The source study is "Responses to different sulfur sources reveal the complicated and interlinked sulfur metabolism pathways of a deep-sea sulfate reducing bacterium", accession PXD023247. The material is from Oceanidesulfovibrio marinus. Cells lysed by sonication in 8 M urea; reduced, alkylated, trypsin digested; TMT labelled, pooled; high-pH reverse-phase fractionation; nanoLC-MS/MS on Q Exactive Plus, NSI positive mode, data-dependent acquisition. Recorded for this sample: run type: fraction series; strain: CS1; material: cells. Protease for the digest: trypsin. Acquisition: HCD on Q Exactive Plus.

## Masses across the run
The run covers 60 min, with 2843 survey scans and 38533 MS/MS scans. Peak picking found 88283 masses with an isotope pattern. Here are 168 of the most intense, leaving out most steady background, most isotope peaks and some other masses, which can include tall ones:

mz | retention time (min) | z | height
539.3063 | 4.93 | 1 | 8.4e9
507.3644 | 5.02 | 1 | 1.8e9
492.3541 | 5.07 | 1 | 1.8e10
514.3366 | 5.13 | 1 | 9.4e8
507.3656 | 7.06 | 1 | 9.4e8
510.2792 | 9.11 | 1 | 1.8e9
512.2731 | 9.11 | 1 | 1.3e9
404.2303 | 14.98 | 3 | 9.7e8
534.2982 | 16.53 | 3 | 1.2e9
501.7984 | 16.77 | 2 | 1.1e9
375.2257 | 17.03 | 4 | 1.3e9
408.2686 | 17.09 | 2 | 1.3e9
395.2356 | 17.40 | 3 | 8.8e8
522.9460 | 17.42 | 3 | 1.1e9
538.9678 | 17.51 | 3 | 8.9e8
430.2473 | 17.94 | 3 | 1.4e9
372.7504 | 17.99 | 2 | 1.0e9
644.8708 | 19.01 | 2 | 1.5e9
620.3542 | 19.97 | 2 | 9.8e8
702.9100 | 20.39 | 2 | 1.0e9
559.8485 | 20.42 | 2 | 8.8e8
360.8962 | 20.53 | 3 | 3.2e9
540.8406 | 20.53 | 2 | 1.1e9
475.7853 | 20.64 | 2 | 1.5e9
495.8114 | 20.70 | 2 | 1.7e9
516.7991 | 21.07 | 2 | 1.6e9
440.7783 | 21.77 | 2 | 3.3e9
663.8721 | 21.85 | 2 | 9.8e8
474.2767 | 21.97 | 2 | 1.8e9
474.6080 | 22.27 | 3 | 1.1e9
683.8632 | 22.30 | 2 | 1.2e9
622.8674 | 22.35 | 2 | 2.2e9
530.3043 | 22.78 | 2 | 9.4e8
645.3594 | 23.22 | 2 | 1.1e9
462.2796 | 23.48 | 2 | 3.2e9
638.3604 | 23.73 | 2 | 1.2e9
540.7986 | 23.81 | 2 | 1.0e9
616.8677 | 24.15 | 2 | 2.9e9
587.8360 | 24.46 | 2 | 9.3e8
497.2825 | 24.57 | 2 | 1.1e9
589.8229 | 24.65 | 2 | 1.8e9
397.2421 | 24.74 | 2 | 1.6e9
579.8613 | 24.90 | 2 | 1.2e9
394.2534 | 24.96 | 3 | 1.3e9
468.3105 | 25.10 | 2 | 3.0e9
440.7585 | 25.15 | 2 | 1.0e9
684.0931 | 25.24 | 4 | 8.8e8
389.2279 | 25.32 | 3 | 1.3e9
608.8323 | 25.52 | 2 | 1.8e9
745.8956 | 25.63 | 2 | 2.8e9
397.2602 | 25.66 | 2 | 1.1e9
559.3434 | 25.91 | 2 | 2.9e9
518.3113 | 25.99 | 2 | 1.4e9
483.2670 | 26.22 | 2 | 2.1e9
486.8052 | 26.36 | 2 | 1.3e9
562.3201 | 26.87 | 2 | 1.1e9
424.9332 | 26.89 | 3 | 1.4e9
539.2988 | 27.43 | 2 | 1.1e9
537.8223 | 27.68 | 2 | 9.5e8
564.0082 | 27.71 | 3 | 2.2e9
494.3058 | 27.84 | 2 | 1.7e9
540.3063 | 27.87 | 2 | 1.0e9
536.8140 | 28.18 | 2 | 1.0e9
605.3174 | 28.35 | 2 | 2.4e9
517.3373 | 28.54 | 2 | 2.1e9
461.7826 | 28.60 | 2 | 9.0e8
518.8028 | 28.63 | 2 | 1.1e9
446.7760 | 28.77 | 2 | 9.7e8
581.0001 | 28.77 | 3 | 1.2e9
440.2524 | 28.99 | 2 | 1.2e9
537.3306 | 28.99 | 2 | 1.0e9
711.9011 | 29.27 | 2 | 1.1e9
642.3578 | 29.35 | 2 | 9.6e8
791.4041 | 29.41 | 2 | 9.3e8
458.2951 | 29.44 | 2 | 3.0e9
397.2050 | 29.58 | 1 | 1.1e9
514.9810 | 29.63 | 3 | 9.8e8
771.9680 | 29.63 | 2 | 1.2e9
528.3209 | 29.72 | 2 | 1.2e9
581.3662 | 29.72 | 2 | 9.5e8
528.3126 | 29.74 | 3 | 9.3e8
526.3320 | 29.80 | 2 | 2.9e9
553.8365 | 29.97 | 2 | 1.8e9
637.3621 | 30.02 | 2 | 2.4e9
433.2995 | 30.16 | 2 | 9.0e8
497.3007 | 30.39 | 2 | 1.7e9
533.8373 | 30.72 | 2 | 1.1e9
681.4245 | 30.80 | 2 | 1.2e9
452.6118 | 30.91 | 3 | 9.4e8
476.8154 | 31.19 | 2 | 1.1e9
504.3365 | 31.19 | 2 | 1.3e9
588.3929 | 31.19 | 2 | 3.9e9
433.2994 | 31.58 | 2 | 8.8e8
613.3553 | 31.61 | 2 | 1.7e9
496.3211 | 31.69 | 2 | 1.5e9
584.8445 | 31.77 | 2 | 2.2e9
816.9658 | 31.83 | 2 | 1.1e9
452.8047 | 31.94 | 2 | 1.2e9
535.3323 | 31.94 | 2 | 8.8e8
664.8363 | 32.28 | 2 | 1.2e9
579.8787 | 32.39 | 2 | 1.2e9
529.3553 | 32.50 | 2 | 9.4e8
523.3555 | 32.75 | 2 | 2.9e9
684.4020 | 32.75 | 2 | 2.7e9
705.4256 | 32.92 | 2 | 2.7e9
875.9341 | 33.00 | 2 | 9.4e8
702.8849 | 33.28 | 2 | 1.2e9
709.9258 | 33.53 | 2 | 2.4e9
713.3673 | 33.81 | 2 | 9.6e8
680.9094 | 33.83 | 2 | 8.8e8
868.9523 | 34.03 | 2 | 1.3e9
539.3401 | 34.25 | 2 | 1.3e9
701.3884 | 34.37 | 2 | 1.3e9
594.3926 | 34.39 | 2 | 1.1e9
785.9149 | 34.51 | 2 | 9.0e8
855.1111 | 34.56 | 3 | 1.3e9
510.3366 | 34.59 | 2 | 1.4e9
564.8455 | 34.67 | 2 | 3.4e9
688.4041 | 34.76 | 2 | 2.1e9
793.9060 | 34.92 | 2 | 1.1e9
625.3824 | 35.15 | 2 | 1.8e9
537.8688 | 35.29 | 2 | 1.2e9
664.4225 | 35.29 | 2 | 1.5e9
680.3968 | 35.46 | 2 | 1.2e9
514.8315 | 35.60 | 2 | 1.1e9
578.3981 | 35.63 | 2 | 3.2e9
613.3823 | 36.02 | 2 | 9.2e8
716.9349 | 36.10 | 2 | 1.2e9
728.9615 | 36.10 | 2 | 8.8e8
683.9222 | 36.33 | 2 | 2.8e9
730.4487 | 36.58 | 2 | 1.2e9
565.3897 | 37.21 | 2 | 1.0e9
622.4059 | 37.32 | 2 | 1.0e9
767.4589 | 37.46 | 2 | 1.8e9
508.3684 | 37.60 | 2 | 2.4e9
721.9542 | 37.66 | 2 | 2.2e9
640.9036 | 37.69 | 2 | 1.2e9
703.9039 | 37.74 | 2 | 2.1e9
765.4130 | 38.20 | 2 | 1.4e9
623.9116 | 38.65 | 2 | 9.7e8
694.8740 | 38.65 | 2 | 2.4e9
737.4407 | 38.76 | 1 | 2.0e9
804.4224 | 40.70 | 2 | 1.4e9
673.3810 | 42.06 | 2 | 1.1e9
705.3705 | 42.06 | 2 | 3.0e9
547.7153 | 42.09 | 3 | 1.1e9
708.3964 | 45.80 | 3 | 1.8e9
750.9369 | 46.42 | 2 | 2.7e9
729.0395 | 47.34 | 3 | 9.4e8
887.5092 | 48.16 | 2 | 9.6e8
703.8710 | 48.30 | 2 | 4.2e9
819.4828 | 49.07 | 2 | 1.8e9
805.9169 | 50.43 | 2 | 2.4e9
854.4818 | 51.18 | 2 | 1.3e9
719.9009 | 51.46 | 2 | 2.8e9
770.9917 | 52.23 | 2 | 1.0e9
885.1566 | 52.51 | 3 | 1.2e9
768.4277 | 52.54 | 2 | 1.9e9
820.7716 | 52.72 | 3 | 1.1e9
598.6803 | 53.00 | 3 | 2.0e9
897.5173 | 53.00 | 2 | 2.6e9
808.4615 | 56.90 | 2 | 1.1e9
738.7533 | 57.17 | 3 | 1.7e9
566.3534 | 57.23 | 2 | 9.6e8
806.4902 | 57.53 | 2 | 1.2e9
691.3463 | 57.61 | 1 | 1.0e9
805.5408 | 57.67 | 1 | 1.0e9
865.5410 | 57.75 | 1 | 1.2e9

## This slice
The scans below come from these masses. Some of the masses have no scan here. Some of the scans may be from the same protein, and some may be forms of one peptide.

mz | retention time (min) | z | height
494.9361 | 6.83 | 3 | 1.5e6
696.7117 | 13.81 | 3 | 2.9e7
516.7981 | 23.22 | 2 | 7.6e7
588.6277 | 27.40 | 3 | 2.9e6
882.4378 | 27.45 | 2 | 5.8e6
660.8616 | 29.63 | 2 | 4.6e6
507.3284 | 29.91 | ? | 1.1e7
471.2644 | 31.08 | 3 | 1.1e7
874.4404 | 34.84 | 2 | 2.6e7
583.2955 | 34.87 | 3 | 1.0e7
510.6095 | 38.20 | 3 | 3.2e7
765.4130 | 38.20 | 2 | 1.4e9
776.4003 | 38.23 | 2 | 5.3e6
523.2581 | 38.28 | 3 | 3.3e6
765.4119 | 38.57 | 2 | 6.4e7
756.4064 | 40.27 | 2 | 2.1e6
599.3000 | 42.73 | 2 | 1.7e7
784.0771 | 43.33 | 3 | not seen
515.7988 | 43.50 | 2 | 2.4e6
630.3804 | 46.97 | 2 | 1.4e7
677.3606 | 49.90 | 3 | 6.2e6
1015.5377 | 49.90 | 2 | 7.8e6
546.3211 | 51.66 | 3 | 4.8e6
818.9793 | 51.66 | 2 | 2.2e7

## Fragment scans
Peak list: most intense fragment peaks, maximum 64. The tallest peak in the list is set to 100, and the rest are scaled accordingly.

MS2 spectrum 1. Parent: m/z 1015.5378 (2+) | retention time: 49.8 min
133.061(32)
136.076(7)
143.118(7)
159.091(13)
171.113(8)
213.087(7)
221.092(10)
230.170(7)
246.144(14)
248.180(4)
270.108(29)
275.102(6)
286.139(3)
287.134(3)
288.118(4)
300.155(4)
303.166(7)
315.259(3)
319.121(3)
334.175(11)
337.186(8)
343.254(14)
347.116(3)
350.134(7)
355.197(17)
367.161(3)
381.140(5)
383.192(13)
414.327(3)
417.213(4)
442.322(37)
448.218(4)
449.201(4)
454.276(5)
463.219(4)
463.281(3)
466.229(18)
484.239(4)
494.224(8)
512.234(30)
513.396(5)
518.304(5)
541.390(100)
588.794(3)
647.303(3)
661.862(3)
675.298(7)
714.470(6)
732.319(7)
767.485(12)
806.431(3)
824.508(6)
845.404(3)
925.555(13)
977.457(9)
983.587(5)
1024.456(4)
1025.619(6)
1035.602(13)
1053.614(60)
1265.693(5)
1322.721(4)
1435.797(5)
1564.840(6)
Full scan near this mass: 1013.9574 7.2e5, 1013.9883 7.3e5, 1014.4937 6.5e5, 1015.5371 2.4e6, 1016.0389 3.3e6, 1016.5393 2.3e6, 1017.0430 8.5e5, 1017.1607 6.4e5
Peak labels: 133.061 is y1 +N, 246.144 is y2 +L, 303.166 is y3 +G, 466.229 is y4 +Y, 977.457 is y9, 343.254 is b1 +(tmt)-L, 442.322 is b2 +V, 541.390 is b3 +V, 767.485 is b5 +PE, 824.508 is b6 +G, 925.555 is b7 +T, 1053.614 is b8 +Q, 1265.693 is b10 +PD, 1322.721 is b11 +G, 1435.797 is b12 +L, 1564.840 is b13 +E, 286.139 is y3-NH3, 448.218 is y4-H2O, 449.201 is y4-NH3, 1035.602 is b8-H2O, 315.259 is a1, 414.327 is a2, 513.396 is a3, 1025.619 is a8, 143.118 is GL-CO internal, 171.113 is GL internal, 213.087 is PD internal, 221.092 is YG internal, 270.108 is PDG internal, 287.134 is GTQ internal, 288.118 is EGT internal, 300.155 is GLE internal, 334.175 is YGL internal, 350.134 is EYG internal, 383.192 is VPEG internal, 463.219 is GLEY internal, 512.234 is PDGLE internal, 675.298 is PDGLEY internal, 136.076 is immonium Y, 230.170 is tag ion
ID: (tmt)-LVVPEGTQPDGLEYGLN (99%)
Source protein: Bacteriocin (DQK91_03030, A0A6P1ZMJ8)

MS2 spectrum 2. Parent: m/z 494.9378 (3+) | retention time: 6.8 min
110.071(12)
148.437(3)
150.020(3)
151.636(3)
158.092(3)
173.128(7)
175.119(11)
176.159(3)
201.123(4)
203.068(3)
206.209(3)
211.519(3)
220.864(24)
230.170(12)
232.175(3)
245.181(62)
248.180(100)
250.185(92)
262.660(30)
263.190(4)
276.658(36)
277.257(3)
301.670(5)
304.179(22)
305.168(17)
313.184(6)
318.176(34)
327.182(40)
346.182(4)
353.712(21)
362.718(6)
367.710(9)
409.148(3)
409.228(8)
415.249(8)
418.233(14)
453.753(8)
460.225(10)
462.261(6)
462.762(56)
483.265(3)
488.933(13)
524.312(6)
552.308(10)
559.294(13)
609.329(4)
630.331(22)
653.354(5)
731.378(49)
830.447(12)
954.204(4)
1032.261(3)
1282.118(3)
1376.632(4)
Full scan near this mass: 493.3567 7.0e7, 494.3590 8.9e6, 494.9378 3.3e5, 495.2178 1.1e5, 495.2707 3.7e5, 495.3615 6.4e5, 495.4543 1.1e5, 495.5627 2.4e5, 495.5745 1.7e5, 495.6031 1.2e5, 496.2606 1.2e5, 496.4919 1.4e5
Peak labels: 175.119 is y1 +R, 346.182 is y3 +NG, 460.225 is y4 +N, 559.294 is y5 +V, 630.331 is y6 +A, 731.378 is y7 +T, 830.447 is y8 +V, 415.249 is b2 +(tmt)-QG, 552.308 is b3 +H, 276.658 is b3 2+, 653.354 is b4 +T, 327.182 is b4 2+, 462.762 is b7 2+ +VTA, 158.092 is y1-NH3, 318.176 is b4-H2O 2+, 367.710 is b5-H2O 2+, 418.233 is b6-H2O 2+, 453.753 is b7-H2O 2+, 524.312 is a3, 488.933 is parent-H2O 3+, 173.128 is TV-CO internal, 201.123 is TV internal, 110.071 is immonium H, 230.170 is tag ion
ID: (tmt)-QGHTVTAVNNGR (99%)
Source protein: Sensory/regulatory protein RpfC (DQK91_00785, A0A6P1ZMH7)

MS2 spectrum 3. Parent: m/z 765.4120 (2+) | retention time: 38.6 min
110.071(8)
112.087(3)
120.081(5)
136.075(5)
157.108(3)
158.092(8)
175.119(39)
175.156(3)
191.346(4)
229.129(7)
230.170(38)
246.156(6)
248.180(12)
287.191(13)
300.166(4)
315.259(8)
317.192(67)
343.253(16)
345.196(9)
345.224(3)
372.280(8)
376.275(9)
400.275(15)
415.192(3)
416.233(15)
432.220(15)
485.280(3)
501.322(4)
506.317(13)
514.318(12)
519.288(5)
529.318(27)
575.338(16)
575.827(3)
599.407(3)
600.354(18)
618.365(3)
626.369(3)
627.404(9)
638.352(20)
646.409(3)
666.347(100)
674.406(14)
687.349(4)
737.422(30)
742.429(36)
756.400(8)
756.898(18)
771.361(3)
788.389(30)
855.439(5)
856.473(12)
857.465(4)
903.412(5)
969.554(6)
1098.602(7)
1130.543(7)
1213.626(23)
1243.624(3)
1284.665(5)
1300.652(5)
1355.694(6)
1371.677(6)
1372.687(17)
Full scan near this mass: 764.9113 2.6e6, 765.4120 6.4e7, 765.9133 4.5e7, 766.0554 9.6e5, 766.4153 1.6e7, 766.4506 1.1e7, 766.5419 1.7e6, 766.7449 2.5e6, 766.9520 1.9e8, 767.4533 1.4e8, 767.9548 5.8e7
Peak labels: 175.119 is y1 +R, 246.156 is y2 +A, 317.192 is y3 +A, 432.220 is y4 +D, 788.389 is y7 +NLE, 903.412 is y8 +D, 1130.543 is y10 +NL, 1243.624 is y11 +I, 287.191 is b1 +(tmt)-G, 400.275 is b2 +I, 514.318 is b3 +N, 627.404 is b4 +L, 742.429 is b5 +D, 856.473 is b6 +N, 969.554 is b7 +L, 1098.602 is b8 +E, 1213.626 is b9 +D, 1284.665 is b10 +A, 1355.694 is b11 +A, 157.108 is y1-H2O, 158.092 is y1-NH3, 229.129 is y2-NH3, 300.166 is y3-NH3, 415.192 is y4-NH3, 771.361 is y7-NH3, 372.280 is a2, 599.407 is a4, 756.400 is parent-H2O 2+, 756.898 is parent-NH3 2+, 112.087 is immonium R-NH3, 230.170 is tag ion
ID: (tmt)-GINLDNLEDAAR (99%)
Source protein: Bacteriocin (DQK91_03030, A0A6P1ZMJ8)

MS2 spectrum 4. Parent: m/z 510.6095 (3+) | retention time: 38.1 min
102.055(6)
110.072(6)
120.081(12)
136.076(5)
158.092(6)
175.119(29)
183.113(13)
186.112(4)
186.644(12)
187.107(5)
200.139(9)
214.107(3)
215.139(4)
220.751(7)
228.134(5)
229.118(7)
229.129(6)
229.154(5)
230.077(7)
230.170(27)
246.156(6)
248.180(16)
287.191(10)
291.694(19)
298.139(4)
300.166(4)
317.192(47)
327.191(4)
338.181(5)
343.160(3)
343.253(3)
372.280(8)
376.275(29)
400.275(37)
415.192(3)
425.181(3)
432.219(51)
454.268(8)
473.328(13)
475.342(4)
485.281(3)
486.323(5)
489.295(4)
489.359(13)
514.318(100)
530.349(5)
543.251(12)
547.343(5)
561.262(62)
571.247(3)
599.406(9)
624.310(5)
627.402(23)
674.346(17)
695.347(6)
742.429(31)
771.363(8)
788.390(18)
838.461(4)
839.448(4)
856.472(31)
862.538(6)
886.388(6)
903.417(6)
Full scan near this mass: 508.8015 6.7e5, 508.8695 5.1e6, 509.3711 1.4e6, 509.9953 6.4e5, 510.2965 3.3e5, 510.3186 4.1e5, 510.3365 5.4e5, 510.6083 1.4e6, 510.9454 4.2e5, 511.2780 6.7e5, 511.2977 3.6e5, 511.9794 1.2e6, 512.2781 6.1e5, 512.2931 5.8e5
Same neutral mass as scan 3, at another charge and at about the same time. Shared peaks include scan 3's b5, b6, y1, y2, y3, y4, y7 and y8.
Peak labels: 175.119 is y1 +R, 246.156 is y2 +A, 317.192 is y3 +A, 432.219 is y4 +D, 561.262 is y5 +E, 674.346 is y6 +L, 788.390 is y7 +N, 903.417 is y8 +D, 287.191 is b1 +(tmt)-G, 400.275 is b2 +I, 514.318 is b3 +N, 627.402 is b4 +L, 742.429 is b5 +D, 856.472 is b6 +N, 158.092 is y1-NH3, 229.129 is y2-NH3, 300.166 is y3-NH3, 415.192 is y4-NH3, 543.251 is y5-H2O, 771.363 is y7-NH3, 886.388 is y8-NH3, 838.461 is b6-H2O, 839.448 is b6-NH3, 372.280 is a2, 486.323 is a3, 599.406 is a4, 200.139 is IN-CO internal, 228.134 is IN internal, 229.118 is LD internal, 230.077 is DN internal, 343.160 is NLD internal, 102.055 is immonium E, 230.170 is tag ion
ID: (tmt)-GINLDNLEDAAR (99%)
Source protein: Bacteriocin (DQK91_03030, A0A6P1ZMJ8)

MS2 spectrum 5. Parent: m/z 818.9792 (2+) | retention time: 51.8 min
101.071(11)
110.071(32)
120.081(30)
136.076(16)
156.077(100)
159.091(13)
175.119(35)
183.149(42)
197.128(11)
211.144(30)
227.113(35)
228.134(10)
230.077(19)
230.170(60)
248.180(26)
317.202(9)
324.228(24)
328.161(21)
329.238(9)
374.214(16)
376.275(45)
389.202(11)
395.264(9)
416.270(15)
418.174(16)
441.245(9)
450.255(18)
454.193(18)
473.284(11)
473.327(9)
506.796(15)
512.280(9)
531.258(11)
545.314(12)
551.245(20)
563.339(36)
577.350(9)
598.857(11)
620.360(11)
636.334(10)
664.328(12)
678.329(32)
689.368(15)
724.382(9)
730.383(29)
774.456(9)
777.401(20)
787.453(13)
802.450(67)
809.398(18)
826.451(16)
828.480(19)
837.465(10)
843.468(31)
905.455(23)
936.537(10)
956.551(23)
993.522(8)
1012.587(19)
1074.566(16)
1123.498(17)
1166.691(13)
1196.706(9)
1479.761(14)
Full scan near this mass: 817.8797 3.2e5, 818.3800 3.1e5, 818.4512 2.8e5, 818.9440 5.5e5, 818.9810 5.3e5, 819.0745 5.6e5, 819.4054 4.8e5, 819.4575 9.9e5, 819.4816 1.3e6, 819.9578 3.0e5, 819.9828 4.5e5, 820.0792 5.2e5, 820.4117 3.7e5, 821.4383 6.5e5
Peak labels: 156.077 is y1 +H, 227.113 is y2 +A, 328.161 is y3 +T, 441.245 is y4 +L, 512.280 is y5 +A, 329.238 is b1 +(tmt)-V, 545.314 is b3 +TD, 689.368 is b5 +SG, 802.450 is b6 +I, 1012.587 is b8 +PI, 1196.706 is b10 +IA, 774.456 is a6, 324.228 is IPI internal, 395.264 is PIIA internal, 110.071 is immonium H, 230.170 is tag ion
ID: (tmt)-VTDSGIPIIALTAH (99%)
Source protein: Sensory/regulatory protein RpfC (DQK91_00785, A0A6P1ZMH7)

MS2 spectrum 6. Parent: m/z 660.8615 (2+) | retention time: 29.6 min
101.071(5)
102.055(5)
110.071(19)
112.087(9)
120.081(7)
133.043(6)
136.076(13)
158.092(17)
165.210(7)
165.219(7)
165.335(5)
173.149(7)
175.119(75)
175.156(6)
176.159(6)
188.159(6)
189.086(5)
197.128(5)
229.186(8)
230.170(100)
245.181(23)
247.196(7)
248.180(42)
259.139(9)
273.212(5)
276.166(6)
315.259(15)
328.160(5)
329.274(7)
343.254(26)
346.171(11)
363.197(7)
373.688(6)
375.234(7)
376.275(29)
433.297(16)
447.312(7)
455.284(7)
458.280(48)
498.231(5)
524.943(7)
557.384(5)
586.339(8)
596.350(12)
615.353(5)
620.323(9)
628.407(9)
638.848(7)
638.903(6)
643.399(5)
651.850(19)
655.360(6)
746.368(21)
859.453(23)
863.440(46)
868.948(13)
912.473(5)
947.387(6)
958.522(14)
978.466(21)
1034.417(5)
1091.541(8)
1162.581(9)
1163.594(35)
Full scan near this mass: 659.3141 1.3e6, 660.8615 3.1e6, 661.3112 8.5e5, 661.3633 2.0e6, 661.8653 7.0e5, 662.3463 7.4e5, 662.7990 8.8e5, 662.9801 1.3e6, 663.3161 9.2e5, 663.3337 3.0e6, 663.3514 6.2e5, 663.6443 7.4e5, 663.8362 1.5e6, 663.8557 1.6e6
Peak labels: 175.119 is y1 +R, 276.166 is y2 +T, 363.197 is y3 +S, 863.440 is y8, 978.466 is y9 +D, 343.254 is b1 +(tmt)-L, 458.280 is b2 +D, 586.339 is b4 +GA, 746.368 is b5 +C(cam), 859.453 is b6 +L, 958.522 is b7 +V, 158.092 is y1-NH3, 259.139 is y2-NH3, 346.171 is y3-NH3, 315.259 is a1, 651.850 is parent-H2O 2+, 189.086 is ST internal, 112.087 is immonium R-NH3, 133.043 is immonium C(cam), 230.170 is tag ion
ID: (tmt)-LDGAC(cam)LVSTR (99%)
Source protein: Bacteriocin (DQK91_03030, A0A6P1ZMJ8)

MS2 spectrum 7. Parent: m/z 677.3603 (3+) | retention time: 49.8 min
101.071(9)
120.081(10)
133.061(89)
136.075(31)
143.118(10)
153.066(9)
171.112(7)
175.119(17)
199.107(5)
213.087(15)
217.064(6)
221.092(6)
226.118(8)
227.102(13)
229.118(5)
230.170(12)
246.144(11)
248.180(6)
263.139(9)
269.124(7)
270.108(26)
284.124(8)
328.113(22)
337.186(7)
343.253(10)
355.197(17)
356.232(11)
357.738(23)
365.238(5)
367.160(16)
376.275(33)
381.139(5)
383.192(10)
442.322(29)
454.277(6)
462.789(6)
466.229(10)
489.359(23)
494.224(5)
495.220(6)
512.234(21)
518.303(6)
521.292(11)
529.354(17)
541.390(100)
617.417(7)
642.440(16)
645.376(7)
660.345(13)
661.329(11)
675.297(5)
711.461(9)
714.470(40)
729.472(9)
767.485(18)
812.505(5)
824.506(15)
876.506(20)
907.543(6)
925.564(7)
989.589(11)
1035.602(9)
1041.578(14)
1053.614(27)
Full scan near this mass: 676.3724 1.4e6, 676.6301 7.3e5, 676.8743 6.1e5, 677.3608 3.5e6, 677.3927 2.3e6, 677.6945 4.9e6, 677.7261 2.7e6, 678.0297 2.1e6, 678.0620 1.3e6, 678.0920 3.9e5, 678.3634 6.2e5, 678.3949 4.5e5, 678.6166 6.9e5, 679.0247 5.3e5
Same neutral mass as scan 1, in a different charge state and at about the same time. The peaks in common include scan 1's b2, b3, b5, b6, b8, y1, y2 and y4.
Peak labels: 133.061 is y1 +N, 246.144 is y2 +L, 466.229 is y4 +YG, 343.253 is b1 +(tmt)-L, 442.322 is b2 +V, 541.390 is b3 +V, 767.485 is b5 +PE, 824.506 is b6 +G, 1053.614 is b8 +TQ, 229.118 is y2-NH3, 907.543 is b7-H2O, 1035.602 is b8-H2O, 270.108 is PDG internal, 284.124 is PEG internal, 383.192 is VPEG internal, 512.234 is PDGLE internal, 675.297 is PDGLEY internal, 101.071 is immonium Q, 136.075 is immonium Y, 230.170 is tag ion
ID: (tmt)-LVVPEGTQPDGLEYGLN (99%)
Source protein: Bacteriocin (DQK91_03030, A0A6P1ZMJ8)

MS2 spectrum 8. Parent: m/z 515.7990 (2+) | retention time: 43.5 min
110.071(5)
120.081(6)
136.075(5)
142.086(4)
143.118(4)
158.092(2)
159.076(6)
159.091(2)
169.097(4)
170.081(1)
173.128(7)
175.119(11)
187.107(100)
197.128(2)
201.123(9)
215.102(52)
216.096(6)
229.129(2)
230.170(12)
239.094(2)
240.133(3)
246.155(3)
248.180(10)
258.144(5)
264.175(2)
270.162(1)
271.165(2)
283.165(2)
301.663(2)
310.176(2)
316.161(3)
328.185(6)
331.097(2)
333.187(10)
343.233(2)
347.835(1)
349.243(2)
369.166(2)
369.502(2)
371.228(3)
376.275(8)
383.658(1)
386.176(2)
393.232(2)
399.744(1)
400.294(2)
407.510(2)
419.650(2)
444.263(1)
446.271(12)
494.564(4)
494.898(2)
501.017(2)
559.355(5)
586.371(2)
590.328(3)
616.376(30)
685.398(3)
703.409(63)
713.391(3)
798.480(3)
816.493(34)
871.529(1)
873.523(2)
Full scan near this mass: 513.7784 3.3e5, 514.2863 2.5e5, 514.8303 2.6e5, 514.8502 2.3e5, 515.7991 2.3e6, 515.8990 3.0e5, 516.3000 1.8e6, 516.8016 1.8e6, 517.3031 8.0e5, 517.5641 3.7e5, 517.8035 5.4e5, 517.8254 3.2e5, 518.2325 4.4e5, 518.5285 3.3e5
Peak labels: 175.119 is y1 +R, 246.155 is y2 +A, 333.187 is y3 +S, 446.271 is y4 +L, 559.355 is y5 +L, 616.376 is y6 +G, 703.409 is y7 +S, 816.493 is y8 +L, 215.102 is b2 +DV, 328.185 is b3 +L, 158.092 is y1-NH3, 229.129 is y2-NH3, 316.161 is y3-NH3, 685.398 is y7-H2O, 798.480 is y8-H2O, 399.744 is y8-H2O 2+, 310.176 is b3-H2O, 187.107 is a2, 159.076 is SA internal, 173.128 is LS-CO internal, 201.123 is LS internal, 240.133 is LSG-H2O internal, 258.144 is LSG internal, 371.228 is LSGL internal
ID: DVLSGLLSAR (99%)
Source protein: Bacteriocin (DQK91_03030, A0A6P1ZMJ8)

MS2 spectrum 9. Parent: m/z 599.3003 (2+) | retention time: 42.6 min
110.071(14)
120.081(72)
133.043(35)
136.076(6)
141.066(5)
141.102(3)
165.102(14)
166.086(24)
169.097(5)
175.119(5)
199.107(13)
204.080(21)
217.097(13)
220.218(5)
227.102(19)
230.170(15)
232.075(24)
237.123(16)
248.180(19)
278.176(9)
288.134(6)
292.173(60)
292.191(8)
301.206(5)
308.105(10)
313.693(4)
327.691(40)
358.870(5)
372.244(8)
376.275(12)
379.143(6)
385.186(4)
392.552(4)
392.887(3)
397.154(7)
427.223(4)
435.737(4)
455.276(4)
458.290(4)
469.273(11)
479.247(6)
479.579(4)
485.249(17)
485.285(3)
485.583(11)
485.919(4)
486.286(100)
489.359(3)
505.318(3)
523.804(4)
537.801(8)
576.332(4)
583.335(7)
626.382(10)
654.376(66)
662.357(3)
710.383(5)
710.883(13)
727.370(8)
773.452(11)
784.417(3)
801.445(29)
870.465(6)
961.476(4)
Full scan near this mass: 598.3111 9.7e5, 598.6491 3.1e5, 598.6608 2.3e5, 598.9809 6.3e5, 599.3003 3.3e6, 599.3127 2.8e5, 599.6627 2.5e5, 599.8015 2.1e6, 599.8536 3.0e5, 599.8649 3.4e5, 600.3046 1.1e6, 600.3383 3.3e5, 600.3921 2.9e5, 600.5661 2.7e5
Peak labels: 166.086 is y1 +F, 237.123 is y2 +A, 397.154 is y3 +C(cam), 301.206 is b1 +(tmt)-A, 372.244 is b2 +A, 486.286 is b3 +N, 583.335 is b4 +P, 654.376 is b5 +A, 801.445 is b6 +F, 961.476 is b7 +C(cam), 379.143 is y3-H2O, 784.417 is b6-NH3, 458.290 is a3, 626.382 is a5, 773.452 is a6, 120.081 is immonium F, 133.043 is immonium C(cam), 230.170 is tag ion
ID: (tmt)-AANPAFC(cam)AF (99%)
Source protein: Sensory/regulatory protein RpfC (DQK91_00785, A0A6P1ZMH7)

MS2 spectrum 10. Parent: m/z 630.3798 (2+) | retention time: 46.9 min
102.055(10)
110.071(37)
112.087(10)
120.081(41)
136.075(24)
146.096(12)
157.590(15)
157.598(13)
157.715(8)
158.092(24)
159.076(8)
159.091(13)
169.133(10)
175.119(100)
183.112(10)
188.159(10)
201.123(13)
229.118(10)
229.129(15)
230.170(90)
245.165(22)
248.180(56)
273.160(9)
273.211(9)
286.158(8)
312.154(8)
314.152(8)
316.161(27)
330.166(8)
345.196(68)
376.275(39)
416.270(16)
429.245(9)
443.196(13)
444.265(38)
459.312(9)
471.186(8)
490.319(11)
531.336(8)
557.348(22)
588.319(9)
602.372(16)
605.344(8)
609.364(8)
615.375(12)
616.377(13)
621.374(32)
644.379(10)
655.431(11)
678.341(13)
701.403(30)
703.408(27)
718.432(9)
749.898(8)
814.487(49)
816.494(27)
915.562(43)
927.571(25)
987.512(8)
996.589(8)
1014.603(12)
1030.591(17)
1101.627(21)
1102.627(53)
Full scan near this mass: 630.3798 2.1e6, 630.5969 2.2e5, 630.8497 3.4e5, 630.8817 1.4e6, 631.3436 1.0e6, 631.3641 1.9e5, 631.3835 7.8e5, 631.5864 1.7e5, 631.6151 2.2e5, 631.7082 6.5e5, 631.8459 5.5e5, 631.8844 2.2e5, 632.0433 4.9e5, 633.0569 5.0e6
Relative to scan 8, this peptide measures about 229.16 Da heavier. Recurring here: that scan's y1, y6, y7 and y8. Shifted by that mass: that scan's b2 to 444.265, b3 to 557.348.
Peak labels: 175.119 is y1 +R, 616.377 is y6, 703.408 is y7 +S, 816.494 is y8 +L, 915.562 is y9 +V, 345.196 is b1 +(tmt)-D, 444.265 is b2 +V, 557.348 is b3 +L, 644.379 is b4 +S, 701.403 is b5 +G, 814.487 is b6 +L, 927.571 is b7 +L, 1014.603 is b8 +S, 158.092 is y1-NH3, 229.129 is y2-NH3, 316.161 is y3-NH3, 429.245 is y4-NH3, 996.589 is b8-H2O, 416.270 is a2, 621.374 is parent-H2O 2+, 159.076 is SA internal, 183.112 is LS-H2O internal, 201.123 is LS internal, 112.087 is immonium R-NH3, 230.170 is tag ion
ID: (tmt)-DVLSGLLSAR (99%)
Source protein: Bacteriocin (DQK91_03030, A0A6P1ZMJ8)

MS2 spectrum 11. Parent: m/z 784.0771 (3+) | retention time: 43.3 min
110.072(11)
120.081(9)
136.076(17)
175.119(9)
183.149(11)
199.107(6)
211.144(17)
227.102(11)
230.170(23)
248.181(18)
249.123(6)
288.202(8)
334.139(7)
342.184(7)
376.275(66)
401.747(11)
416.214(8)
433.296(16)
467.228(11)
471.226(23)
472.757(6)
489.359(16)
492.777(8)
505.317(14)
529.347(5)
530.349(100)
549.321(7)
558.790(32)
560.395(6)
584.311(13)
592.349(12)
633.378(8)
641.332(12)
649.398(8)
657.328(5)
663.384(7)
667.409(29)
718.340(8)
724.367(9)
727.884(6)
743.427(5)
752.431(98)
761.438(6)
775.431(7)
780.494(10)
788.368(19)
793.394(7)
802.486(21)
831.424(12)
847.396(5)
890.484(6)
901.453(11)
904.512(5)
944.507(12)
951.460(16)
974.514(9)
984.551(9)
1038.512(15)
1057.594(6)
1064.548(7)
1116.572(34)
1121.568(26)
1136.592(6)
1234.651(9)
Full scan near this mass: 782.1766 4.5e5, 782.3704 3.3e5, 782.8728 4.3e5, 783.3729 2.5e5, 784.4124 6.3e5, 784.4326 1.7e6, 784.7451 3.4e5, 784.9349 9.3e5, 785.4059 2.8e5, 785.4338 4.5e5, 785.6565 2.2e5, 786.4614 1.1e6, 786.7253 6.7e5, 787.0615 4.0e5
Peak labels: 376.275 is y1 +K(tmt), 505.317 is y2 +E, 633.378 is y3 +Q, 761.438 is y4 +Q, 890.484 is y5 +E, 1116.572 is y7 +PE, 558.790 is y7 2+, 793.394 is b5, 951.460 is b7 +TG, 1064.548 is b8 +I, 1121.568 is b9 +G, 1234.651 is b10 +I, 743.427 is y4-H2O, 120.081 is immonium F, 230.170 is tag ion
ID: (tmt)-FDVSDTGIGIPEEQQEK(tmt) (99%)
Source protein: Sensory/regulatory protein RpfC (DQK91_00785, A0A6P1ZMH7)

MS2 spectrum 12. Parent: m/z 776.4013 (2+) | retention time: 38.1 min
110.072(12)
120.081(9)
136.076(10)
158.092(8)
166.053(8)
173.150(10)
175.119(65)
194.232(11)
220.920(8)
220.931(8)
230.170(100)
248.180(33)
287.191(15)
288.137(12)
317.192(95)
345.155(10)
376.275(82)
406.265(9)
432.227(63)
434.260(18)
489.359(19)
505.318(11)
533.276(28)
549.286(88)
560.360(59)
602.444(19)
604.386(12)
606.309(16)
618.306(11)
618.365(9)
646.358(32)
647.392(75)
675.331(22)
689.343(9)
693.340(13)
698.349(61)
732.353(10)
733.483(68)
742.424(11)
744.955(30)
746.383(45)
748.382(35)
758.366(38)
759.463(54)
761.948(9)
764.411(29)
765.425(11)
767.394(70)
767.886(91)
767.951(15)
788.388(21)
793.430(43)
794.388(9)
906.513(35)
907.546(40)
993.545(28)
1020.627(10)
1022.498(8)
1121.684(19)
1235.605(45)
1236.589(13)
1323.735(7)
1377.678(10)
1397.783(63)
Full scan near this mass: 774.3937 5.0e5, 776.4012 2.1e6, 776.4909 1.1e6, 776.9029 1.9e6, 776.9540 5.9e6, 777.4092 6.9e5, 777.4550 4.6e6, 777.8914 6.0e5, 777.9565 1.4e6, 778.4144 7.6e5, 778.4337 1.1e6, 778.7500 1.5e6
Peak labels: 175.119 is y1 +R, 317.192 is y3 +AA, 788.388 is y7, 287.191 is b1 +(tmt)-G, 764.411 is b5, 1235.605 is b9, 1377.678 is b11 +AA, 158.092 is y1-NH3, 767.394 is parent-H2O 2+, 767.886 is parent-NH3 2+, 230.170 is tag ion
ID: (tmt)-GINLDNLEDAAR with a sodium ion in place of a proton (+21.982 Da) (unlocalised) (40%)
Source protein: Bacteriocin (DQK91_03030, A0A6P1ZMJ8), if the peptide is right

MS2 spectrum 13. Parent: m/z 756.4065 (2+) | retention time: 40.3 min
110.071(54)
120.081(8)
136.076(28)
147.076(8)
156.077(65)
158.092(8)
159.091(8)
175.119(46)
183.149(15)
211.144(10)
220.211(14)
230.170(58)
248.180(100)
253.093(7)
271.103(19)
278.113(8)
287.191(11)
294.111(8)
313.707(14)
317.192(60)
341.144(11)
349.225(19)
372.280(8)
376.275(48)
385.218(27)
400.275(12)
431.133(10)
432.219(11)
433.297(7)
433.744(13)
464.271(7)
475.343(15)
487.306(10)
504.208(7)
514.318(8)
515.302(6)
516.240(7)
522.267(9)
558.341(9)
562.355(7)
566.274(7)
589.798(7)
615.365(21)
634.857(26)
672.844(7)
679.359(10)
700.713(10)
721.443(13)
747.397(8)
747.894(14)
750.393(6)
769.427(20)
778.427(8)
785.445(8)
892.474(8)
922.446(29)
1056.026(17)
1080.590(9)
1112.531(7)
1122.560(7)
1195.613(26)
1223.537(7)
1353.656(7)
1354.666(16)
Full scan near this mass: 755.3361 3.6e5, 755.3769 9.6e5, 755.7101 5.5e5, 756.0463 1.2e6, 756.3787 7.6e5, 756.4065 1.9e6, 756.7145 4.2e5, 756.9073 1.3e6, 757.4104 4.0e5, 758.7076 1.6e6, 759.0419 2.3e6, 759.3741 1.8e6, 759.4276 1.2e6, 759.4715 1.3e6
Against scan 4, this peptide measures about 18.01 Da lighter. Recurring here: scan 4's b1, b2, b3, y1, y3 and y4.
Peak labels: 175.119 is y1 +R, 317.192 is y3 +AA, 432.219 is y4 +D, 1112.531 is y10, 287.191 is b1 +(tmt)-G, 400.275 is b2 +I, 514.318 is b3 +N, 1080.590 is b8, 1195.613 is b9 +D, 158.092 is y1-NH3, 372.280 is a2, 747.397 is parent-H2O 2+, 747.894 is parent-NH3 2+, 230.170 is tag ion
ID: (tmt)-GINLD(-h2o)NLEDAAR (55%); alternatively (tmt)-GINLDNLE(-h2o)DAAR (30%)
The peaks do not settle the modification site.
Source protein: Bacteriocin (DQK91_03030, A0A6P1ZMJ8)

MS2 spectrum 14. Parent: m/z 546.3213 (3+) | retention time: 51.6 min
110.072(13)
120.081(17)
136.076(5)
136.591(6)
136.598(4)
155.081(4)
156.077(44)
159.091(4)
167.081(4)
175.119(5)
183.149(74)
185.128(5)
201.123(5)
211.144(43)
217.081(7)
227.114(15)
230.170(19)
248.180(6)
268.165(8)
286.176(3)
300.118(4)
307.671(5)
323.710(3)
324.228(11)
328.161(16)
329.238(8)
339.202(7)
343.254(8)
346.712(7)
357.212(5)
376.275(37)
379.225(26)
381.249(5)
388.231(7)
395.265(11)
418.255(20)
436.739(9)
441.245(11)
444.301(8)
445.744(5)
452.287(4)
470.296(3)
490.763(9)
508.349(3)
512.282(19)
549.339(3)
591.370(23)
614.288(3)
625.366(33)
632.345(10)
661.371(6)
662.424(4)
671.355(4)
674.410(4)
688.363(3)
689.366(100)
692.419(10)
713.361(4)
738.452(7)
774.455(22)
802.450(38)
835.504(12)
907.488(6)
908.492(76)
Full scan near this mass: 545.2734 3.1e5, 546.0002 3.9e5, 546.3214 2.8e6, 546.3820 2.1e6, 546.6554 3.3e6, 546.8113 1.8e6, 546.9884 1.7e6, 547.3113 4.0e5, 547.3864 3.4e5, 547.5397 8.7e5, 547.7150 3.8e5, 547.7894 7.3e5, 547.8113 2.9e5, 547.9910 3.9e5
Same neutral mass as scan 5, at another charge and at about the same time. Shared peaks include scan 5's b1, b5, b6, y1, y2, y3, y4 and y5.
Peak labels: 156.077 is y1 +H, 227.114 is y2 +A, 328.161 is y3 +T, 441.245 is y4 +L, 512.282 is y5 +A, 625.366 is y6 +I, 738.452 is y7 +I, 835.504 is y8 +P, 418.255 is y8 2+, 329.238 is b1 +(tmt)-V, 632.345 is b4 +TDS, 689.366 is b5 +G, 802.450 is b6 +I, 671.355 is b5-H2O, 661.371 is a5, 774.455 is a6, 268.165 is GIP internal, 286.176 is ALT internal, 324.228 is IPI internal, 357.212 is ALTA internal, 381.249 is GIPI internal, 395.265 is PIIA internal, 508.349 is PIIAL internal, 110.072 is immonium H, 230.170 is tag ion
ID: (tmt)-VTDSGIPIIALTAH (99%)
Source protein: Sensory/regulatory protein RpfC (DQK91_00785, A0A6P1ZMH7)

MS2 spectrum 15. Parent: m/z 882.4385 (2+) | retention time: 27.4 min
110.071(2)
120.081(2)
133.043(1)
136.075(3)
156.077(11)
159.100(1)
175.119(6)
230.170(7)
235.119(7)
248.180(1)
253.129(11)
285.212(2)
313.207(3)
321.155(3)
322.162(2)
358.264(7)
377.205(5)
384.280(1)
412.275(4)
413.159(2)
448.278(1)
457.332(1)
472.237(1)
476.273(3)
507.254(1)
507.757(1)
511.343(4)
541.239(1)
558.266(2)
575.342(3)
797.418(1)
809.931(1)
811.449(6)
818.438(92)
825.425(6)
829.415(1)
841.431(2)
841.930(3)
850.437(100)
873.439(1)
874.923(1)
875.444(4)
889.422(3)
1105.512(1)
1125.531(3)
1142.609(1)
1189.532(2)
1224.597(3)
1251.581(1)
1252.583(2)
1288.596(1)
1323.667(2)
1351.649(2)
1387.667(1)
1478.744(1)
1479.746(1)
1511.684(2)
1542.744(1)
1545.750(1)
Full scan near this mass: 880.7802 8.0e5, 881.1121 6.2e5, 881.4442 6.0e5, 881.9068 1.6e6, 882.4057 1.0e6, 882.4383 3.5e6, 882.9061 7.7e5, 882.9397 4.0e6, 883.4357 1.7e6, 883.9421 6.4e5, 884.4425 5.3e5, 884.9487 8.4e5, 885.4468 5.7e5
Peak labels: 175.119 is y1 +R, 558.266 is y4 +GYY, 889.422 is y7 +M(ox)AI, 1189.532 is y10 +GQD, 1288.596 is y11 +V, 1387.667 is y12 +V, 377.205 is b1 +(tmt)-M(ox), 476.273 is b2 +V, 575.342 is b3 +V, 875.444 is b6 +GQD, 321.155 is y2-NH3, 541.239 is y4-NH3, 825.425 is y7-CH4SO, 1125.531 is y10-CH4SO, 1224.597 is y11-CH4SO, 1323.667 is y12-CH4SO, 412.275 is b2-CH4SO, 511.343 is b3-CH4SO, 811.449 is b6-CH4SO, 1142.609 is b9-CH4SO, 448.278 is a2, 850.437 is parent-CH4SO 2+, 136.075 is immonium Y, 230.170 is tag ion
ID: (tmt)-M(ox)VVGQDM(ox)AIGYYR (90%)
Source protein: Bacteriocin (DQK91_03030, A0A6P1ZMJ8)

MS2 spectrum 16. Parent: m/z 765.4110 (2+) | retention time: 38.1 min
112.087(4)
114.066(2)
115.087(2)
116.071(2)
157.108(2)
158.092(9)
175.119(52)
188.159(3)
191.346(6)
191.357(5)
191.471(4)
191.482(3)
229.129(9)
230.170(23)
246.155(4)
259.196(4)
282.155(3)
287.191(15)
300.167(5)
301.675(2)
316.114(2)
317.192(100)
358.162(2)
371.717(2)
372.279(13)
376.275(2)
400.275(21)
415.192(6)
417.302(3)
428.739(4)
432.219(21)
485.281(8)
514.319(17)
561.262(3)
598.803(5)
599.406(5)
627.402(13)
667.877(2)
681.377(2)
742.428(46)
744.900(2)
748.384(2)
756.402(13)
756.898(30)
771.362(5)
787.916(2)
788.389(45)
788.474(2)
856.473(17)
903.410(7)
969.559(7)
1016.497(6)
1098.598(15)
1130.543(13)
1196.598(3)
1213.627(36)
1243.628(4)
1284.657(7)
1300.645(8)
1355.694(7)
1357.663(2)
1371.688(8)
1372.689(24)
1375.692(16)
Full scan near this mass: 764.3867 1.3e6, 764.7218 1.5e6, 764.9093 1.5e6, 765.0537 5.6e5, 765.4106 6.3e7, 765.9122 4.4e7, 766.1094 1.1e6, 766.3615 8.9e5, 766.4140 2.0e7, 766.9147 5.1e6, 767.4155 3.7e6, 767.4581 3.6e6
Same neutral mass as scan 4, in a different charge state and at about the same time. The peaks in common include scan 4's b6, y1, y2, y3, y4, y5, y7 and y8.
Peak labels: 175.119 is y1 +R, 246.155 is y2 +A, 317.192 is y3 +A, 432.219 is y4 +D, 561.262 is y5 +E, 788.389 is y7 +NL, 903.410 is y8 +D, 1016.497 is y9 +L, 1130.543 is y10 +N, 1243.628 is y11 +I, 287.191 is b1 +(tmt)-G, 400.275 is b2 +I, 514.319 is b3 +N, 627.402 is b4 +L, 742.428 is b5 +D, 856.473 is b6 +N, 969.559 is b7 +L, 1098.598 is b8 +E, 1213.627 is b9 +D, 1284.657 is b10 +A, 1355.694 is b11 +A, 157.108 is y1-H2O, 158.092 is y1-NH3, 229.129 is y2-NH3, 300.167 is y3-NH3, 415.192 is y4-NH3, 771.362 is y7-NH3, 1196.598 is b9-NH3, 259.196 is a1, 372.279 is a2, 599.406 is a4, 756.402 is parent-H2O 2+, 756.898 is parent-NH3 2+, 316.114 is EDA internal, 358.162 is LED internal, 112.087 is immonium R-NH3, 230.170 is tag ion
ID: (tmt)-GINLDNLEDAAR (99%)
Source protein: Bacteriocin (DQK91_03030, A0A6P1ZMJ8)

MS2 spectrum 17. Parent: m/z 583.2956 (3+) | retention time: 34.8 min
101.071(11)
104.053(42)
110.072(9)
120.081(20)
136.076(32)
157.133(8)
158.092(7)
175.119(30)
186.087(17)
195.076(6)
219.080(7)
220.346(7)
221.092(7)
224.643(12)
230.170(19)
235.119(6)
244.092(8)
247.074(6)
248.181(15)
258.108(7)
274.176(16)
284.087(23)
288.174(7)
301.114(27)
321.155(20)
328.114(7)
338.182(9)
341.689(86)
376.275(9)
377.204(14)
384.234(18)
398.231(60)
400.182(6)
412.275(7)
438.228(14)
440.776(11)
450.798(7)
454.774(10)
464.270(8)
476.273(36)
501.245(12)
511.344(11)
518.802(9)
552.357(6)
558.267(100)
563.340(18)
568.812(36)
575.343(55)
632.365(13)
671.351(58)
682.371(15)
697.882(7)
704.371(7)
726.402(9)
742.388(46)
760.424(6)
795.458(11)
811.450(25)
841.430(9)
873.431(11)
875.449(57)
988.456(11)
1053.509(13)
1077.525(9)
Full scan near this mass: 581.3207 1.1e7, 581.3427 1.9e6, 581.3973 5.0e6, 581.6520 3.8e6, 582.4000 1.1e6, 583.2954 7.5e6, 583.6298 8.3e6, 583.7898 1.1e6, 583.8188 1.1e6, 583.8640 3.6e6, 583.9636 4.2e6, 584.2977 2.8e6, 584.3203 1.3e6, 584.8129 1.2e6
Against scan 15, the neutral mass is about 16.00 Da lighter. Recurring here: scan 15's b1, b2, b3, b6, y1 and y4. Shifted by that mass: scan 15's y7 to 873.431.
Peak labels: 175.119 is y1 +R, 338.182 is y2 +Y, 501.245 is y3 +Y, 558.267 is y4 +G, 671.351 is y5 +I, 742.388 is y6 +A, 873.431 is y7 +M, 988.456 is y8 +D, 377.204 is b1 +(tmt)-M(ox), 476.273 is b2 +V, 575.343 is b3 +V, 632.365 is b4 +G, 760.424 is b5 +Q, 875.449 is b6 +D, 1077.525 is b8 +MA, 158.092 is y1-NH3, 321.155 is y2-NH3, 412.275 is b2-CH4SO, 511.344 is b3-CH4SO, 811.450 is b6-CH4SO, 186.087 is GQ internal, 219.080 is DM-CO internal, 221.092 is GY internal, 244.092 is QD internal, 247.074 is DM internal, 301.114 is GQD internal, 400.182 is VGQD internal, 101.071 is immonium Q, 104.053 is immonium M, 136.076 is immonium Y, 230.170 is tag ion
ID: (tmt)-M(ox)VVGQDMAIGYYR (99%)
Source protein: Bacteriocin (DQK91_03030, A0A6P1ZMJ8)

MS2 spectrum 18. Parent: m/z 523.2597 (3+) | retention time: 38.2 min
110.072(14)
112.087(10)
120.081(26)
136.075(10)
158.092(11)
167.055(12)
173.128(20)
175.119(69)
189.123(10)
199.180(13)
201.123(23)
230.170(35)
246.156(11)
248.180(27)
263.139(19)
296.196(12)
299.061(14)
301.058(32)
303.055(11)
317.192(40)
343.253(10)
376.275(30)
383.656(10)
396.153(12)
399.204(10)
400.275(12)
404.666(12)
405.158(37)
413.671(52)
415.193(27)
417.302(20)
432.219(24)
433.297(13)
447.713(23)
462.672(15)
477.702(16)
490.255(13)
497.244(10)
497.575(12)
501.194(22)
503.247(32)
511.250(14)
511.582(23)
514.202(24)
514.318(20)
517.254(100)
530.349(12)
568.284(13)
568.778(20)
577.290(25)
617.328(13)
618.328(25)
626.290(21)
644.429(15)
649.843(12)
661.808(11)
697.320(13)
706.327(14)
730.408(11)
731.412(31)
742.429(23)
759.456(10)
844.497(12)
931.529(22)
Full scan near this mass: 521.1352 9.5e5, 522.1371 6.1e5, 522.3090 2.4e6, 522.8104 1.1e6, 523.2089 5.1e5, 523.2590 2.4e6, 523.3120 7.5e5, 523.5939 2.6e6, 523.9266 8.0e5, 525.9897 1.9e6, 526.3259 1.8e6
Compared with scan 3, the neutral mass is about 37.95 Da heavier. Shared peaks include that scan's b2, b3, b5, y1, y2, y3 and y4.
Peak labels: 175.119 is y1 +R, 246.156 is y2 +A, 317.192 is y3 +A, 432.219 is y4 +D, 413.671 is y7 2+ +NLE(ca), 400.275 is b2 +(tmt)-GI, 514.318 is b3 +N, 742.429 is b5 +LD, 158.092 is y1-NH3, 415.193 is y4-NH3, 404.666 is y7-H2O 2+, 405.158 is y7-NH3 2+, 462.672 is y8-NH3 2+, 517.254 is parent-H2O 3+, 112.087 is immonium R-NH3, 230.170 is tag ion
ID: (tmt)-GINLDNLEDAAR with a calcium ion in place of two protons (+37.947 Da) (unlocalised) (90%)
Source protein: Bacteriocin (DQK91_03030, A0A6P1ZMJ8)

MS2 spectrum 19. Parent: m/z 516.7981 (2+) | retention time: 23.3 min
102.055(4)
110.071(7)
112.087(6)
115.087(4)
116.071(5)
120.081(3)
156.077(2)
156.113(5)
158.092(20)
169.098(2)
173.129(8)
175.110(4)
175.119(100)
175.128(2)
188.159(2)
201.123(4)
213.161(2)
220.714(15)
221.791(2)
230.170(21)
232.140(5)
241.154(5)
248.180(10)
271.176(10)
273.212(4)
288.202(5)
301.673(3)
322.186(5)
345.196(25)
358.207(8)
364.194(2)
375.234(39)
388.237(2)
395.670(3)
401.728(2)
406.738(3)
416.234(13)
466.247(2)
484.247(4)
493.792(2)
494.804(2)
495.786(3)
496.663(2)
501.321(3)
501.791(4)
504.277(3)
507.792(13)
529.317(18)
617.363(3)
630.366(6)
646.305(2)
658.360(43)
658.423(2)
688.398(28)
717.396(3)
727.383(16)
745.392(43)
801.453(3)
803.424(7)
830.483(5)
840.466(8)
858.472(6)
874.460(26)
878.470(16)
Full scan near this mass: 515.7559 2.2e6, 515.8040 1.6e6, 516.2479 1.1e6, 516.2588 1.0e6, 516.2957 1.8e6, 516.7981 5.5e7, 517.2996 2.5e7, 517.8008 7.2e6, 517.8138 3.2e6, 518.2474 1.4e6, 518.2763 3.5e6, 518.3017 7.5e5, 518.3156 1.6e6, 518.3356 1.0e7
Peak labels: 175.119 is y1 +R, 288.202 is y2 +I, 375.234 is y3 +S, 504.277 is y4 +E, 617.363 is y5 +L, 688.398 is y6 +A, 345.196 is b1 +(tmt)-D, 416.234 is b2 +A, 529.317 is b3 +L, 658.360 is b4 +E, 745.392 is b5 +S, 858.472 is b6 +I, 158.092 is y1-NH3, 271.176 is y2-NH3, 358.207 is y3-NH3, 727.383 is b5-H2O, 840.466 is b6-H2O, 388.237 is a2, 501.321 is a3, 630.366 is a4, 717.396 is a5, 830.483 is a6, 507.792 is parent-H2O 2+, 173.129 is SI-CO internal, 201.123 is SI internal, 102.055 is immonium E, 112.087 is immonium R-NH3, 230.170 is tag ion
ID: (tmt)-DALESIR (60%); alternatively (tmt)-DALESLR (40%)
Leucine and isoleucine cannot be told apart here.
Source protein: Sensory/regulatory protein RpfC (DQK91_00785, A0A6P1ZMH7)

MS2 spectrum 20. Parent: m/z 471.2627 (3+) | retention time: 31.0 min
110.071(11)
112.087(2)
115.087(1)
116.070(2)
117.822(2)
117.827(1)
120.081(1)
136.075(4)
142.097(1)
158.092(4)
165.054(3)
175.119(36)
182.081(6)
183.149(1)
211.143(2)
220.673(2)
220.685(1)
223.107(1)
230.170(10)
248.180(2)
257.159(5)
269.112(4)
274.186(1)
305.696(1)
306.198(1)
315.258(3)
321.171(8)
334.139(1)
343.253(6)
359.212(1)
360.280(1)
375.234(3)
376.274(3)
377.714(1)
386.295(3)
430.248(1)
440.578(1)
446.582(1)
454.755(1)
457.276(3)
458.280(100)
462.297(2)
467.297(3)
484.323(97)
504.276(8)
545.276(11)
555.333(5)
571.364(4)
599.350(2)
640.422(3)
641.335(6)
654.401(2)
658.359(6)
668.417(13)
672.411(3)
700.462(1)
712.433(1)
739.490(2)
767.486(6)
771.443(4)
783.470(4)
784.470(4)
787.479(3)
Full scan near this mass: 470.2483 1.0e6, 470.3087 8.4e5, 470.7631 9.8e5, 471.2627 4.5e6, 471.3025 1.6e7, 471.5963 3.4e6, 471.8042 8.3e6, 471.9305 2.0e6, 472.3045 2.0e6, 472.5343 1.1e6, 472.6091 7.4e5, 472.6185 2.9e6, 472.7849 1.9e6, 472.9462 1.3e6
Peak labels: 175.119 is y1 +R, 375.234 is y3 +VT, 504.276 is y4 +Q(deam), 641.335 is y5 +H, 321.171 is y5 2+, 377.714 is y6 2+ +L, 430.248 is b2 +(tmt)-AE, 545.276 is b3 +D, 658.359 is b4 +I, 771.443 is b5 +L, 454.755 is b6 2+ +H, 158.092 is y1-NH3, 110.071 is immonium H, 112.087 is immonium R-NH3, 230.170 is tag ion
ID: (tmt)-AEDILHQ(deam)VTR (95%)
Source protein: Bacteriocin (DQK91_03030, A0A6P1ZMJ8)

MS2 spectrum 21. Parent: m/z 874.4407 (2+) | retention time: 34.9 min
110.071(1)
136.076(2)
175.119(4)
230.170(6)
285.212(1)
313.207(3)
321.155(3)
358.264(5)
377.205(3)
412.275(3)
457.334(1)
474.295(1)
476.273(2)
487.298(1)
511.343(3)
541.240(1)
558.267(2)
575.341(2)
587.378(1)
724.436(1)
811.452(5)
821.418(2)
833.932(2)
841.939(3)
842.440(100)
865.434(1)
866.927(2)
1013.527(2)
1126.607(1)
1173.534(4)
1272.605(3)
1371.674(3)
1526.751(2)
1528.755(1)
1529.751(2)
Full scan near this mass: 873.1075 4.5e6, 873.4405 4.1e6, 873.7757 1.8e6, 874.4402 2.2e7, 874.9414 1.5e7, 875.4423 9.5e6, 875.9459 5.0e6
The same neutral mass as scan 17, at another charge and at about the same time. The peaks in common include scan 17's b1, b2, b3, y1 and y4.
Peak labels: 175.119 is y1 +R, 558.267 is y4 +GYY, 1173.534 is y10, 1272.605 is y11 +V, 1371.674 is y12 +V, 377.205 is b1 +(tmt)-M(ox), 476.273 is b2 +V, 575.341 is b3 +V, 321.155 is y2-NH3, 541.240 is y4-NH3, 412.275 is b2-CH4SO, 511.343 is b3-CH4SO, 811.452 is b6-CH4SO, 1013.527 is b8-CH4SO, 1126.607 is b9-CH4SO, 842.440 is parent-CH4SO 2+, 865.434 is parent-H2O 2+, 136.076 is immonium Y, 230.170 is tag ion
ID: (tmt)-M(ox)VVGQDMAIGYYR (90%)
Source protein: Bacteriocin (DQK91_03030, A0A6P1ZMJ8)

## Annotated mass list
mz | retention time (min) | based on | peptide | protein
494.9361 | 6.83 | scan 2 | (tmt)-QGHTVTAVNNGR | Sensory/regulatory protein RpfC (A0A6P1ZMH7)
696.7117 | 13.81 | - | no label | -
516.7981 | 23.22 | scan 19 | (tmt)-DALESIR (I or L uncertain) | Sensory/regulatory protein RpfC (A0A6P1ZMH7)
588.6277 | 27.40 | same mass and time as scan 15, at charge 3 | (tmt)-M(ox)VVGQDM(ox)AIGYYR | Bacteriocin (A0A6P1ZMJ8)
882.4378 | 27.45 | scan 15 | (tmt)-M(ox)VVGQDM(ox)AIGYYR | Bacteriocin (A0A6P1ZMJ8)
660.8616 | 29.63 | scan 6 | (tmt)-LDGAC(cam)LVSTR | Bacteriocin (A0A6P1ZMJ8)
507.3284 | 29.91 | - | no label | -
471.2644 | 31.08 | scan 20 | (tmt)-AEDILHQ(deam)VTR | Bacteriocin (A0A6P1ZMJ8)
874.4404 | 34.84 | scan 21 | (tmt)-M(ox)VVGQDMAIGYYR | Bacteriocin (A0A6P1ZMJ8)
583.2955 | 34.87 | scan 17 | (tmt)-M(ox)VVGQDMAIGYYR | Bacteriocin (A0A6P1ZMJ8)
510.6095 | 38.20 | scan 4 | (tmt)-GINLDNLEDAAR | Bacteriocin (A0A6P1ZMJ8)
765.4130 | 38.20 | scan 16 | (tmt)-GINLDNLEDAAR | Bacteriocin (A0A6P1ZMJ8)
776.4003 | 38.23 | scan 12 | (tmt)-GINLDNLEDAAR with a sodium ion in place of a proton (+21.982 Da) (unlocalised) (only a guess) | Bacteriocin (A0A6P1ZMJ8), if the peptide is right
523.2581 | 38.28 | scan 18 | (tmt)-GINLDNLEDAAR plus a calcium ion in place of two protons (+37.947 Da), site not determined | Bacteriocin (A0A6P1ZMJ8)
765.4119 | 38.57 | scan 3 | (tmt)-GINLDNLEDAAR | Bacteriocin (A0A6P1ZMJ8)
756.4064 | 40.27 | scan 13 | (tmt)-GINLD(-h2o)NLEDAAR (site uncertain) | Bacteriocin (A0A6P1ZMJ8)
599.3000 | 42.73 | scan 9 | (tmt)-AANPAFC(cam)AF | Sensory/regulatory protein RpfC (A0A6P1ZMH7)
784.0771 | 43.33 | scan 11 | (tmt)-FDVSDTGIGIPEEQQEK(tmt) | Sensory/regulatory protein RpfC (A0A6P1ZMH7)
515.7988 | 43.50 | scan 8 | DVLSGLLSAR | Bacteriocin (A0A6P1ZMJ8)
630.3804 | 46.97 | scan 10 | (tmt)-DVLSGLLSAR | Bacteriocin (A0A6P1ZMJ8)
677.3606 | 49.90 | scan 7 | (tmt)-LVVPEGTQPDGLEYGLN | Bacteriocin (A0A6P1ZMJ8)
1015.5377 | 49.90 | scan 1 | (tmt)-LVVPEGTQPDGLEYGLN | Bacteriocin (A0A6P1ZMJ8)
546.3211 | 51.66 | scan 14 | (tmt)-VTDSGIPIIALTAH | Sensory/regulatory protein RpfC (A0A6P1ZMH7)
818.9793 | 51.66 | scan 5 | (tmt)-VTDSGIPIIALTAH | Sensory/regulatory protein RpfC (A0A6P1ZMH7)

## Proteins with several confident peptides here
- Scans 1, 3, 4, 6, 7, 8, 10, 13, 15, 16, 17, 18, 20 and 21: 6 peptides of Bacteriocin (DQK91_03030, A0A6P1ZMJ8). These scans cover residues 25-34, 55-71, 99-110, 147-156, 209-218 and 224-236 of its 267 residues. Scan 12 may belong here too.
- Scans 2, 5, 9, 11, 14 and 19: 5 peptides of Sensory/regulatory protein RpfC (DQK91_00785, A0A6P1ZMH7). These scans cover residues 48-54, 355-363, 626-642, 759-770 and 816-829 of its 1008 residues.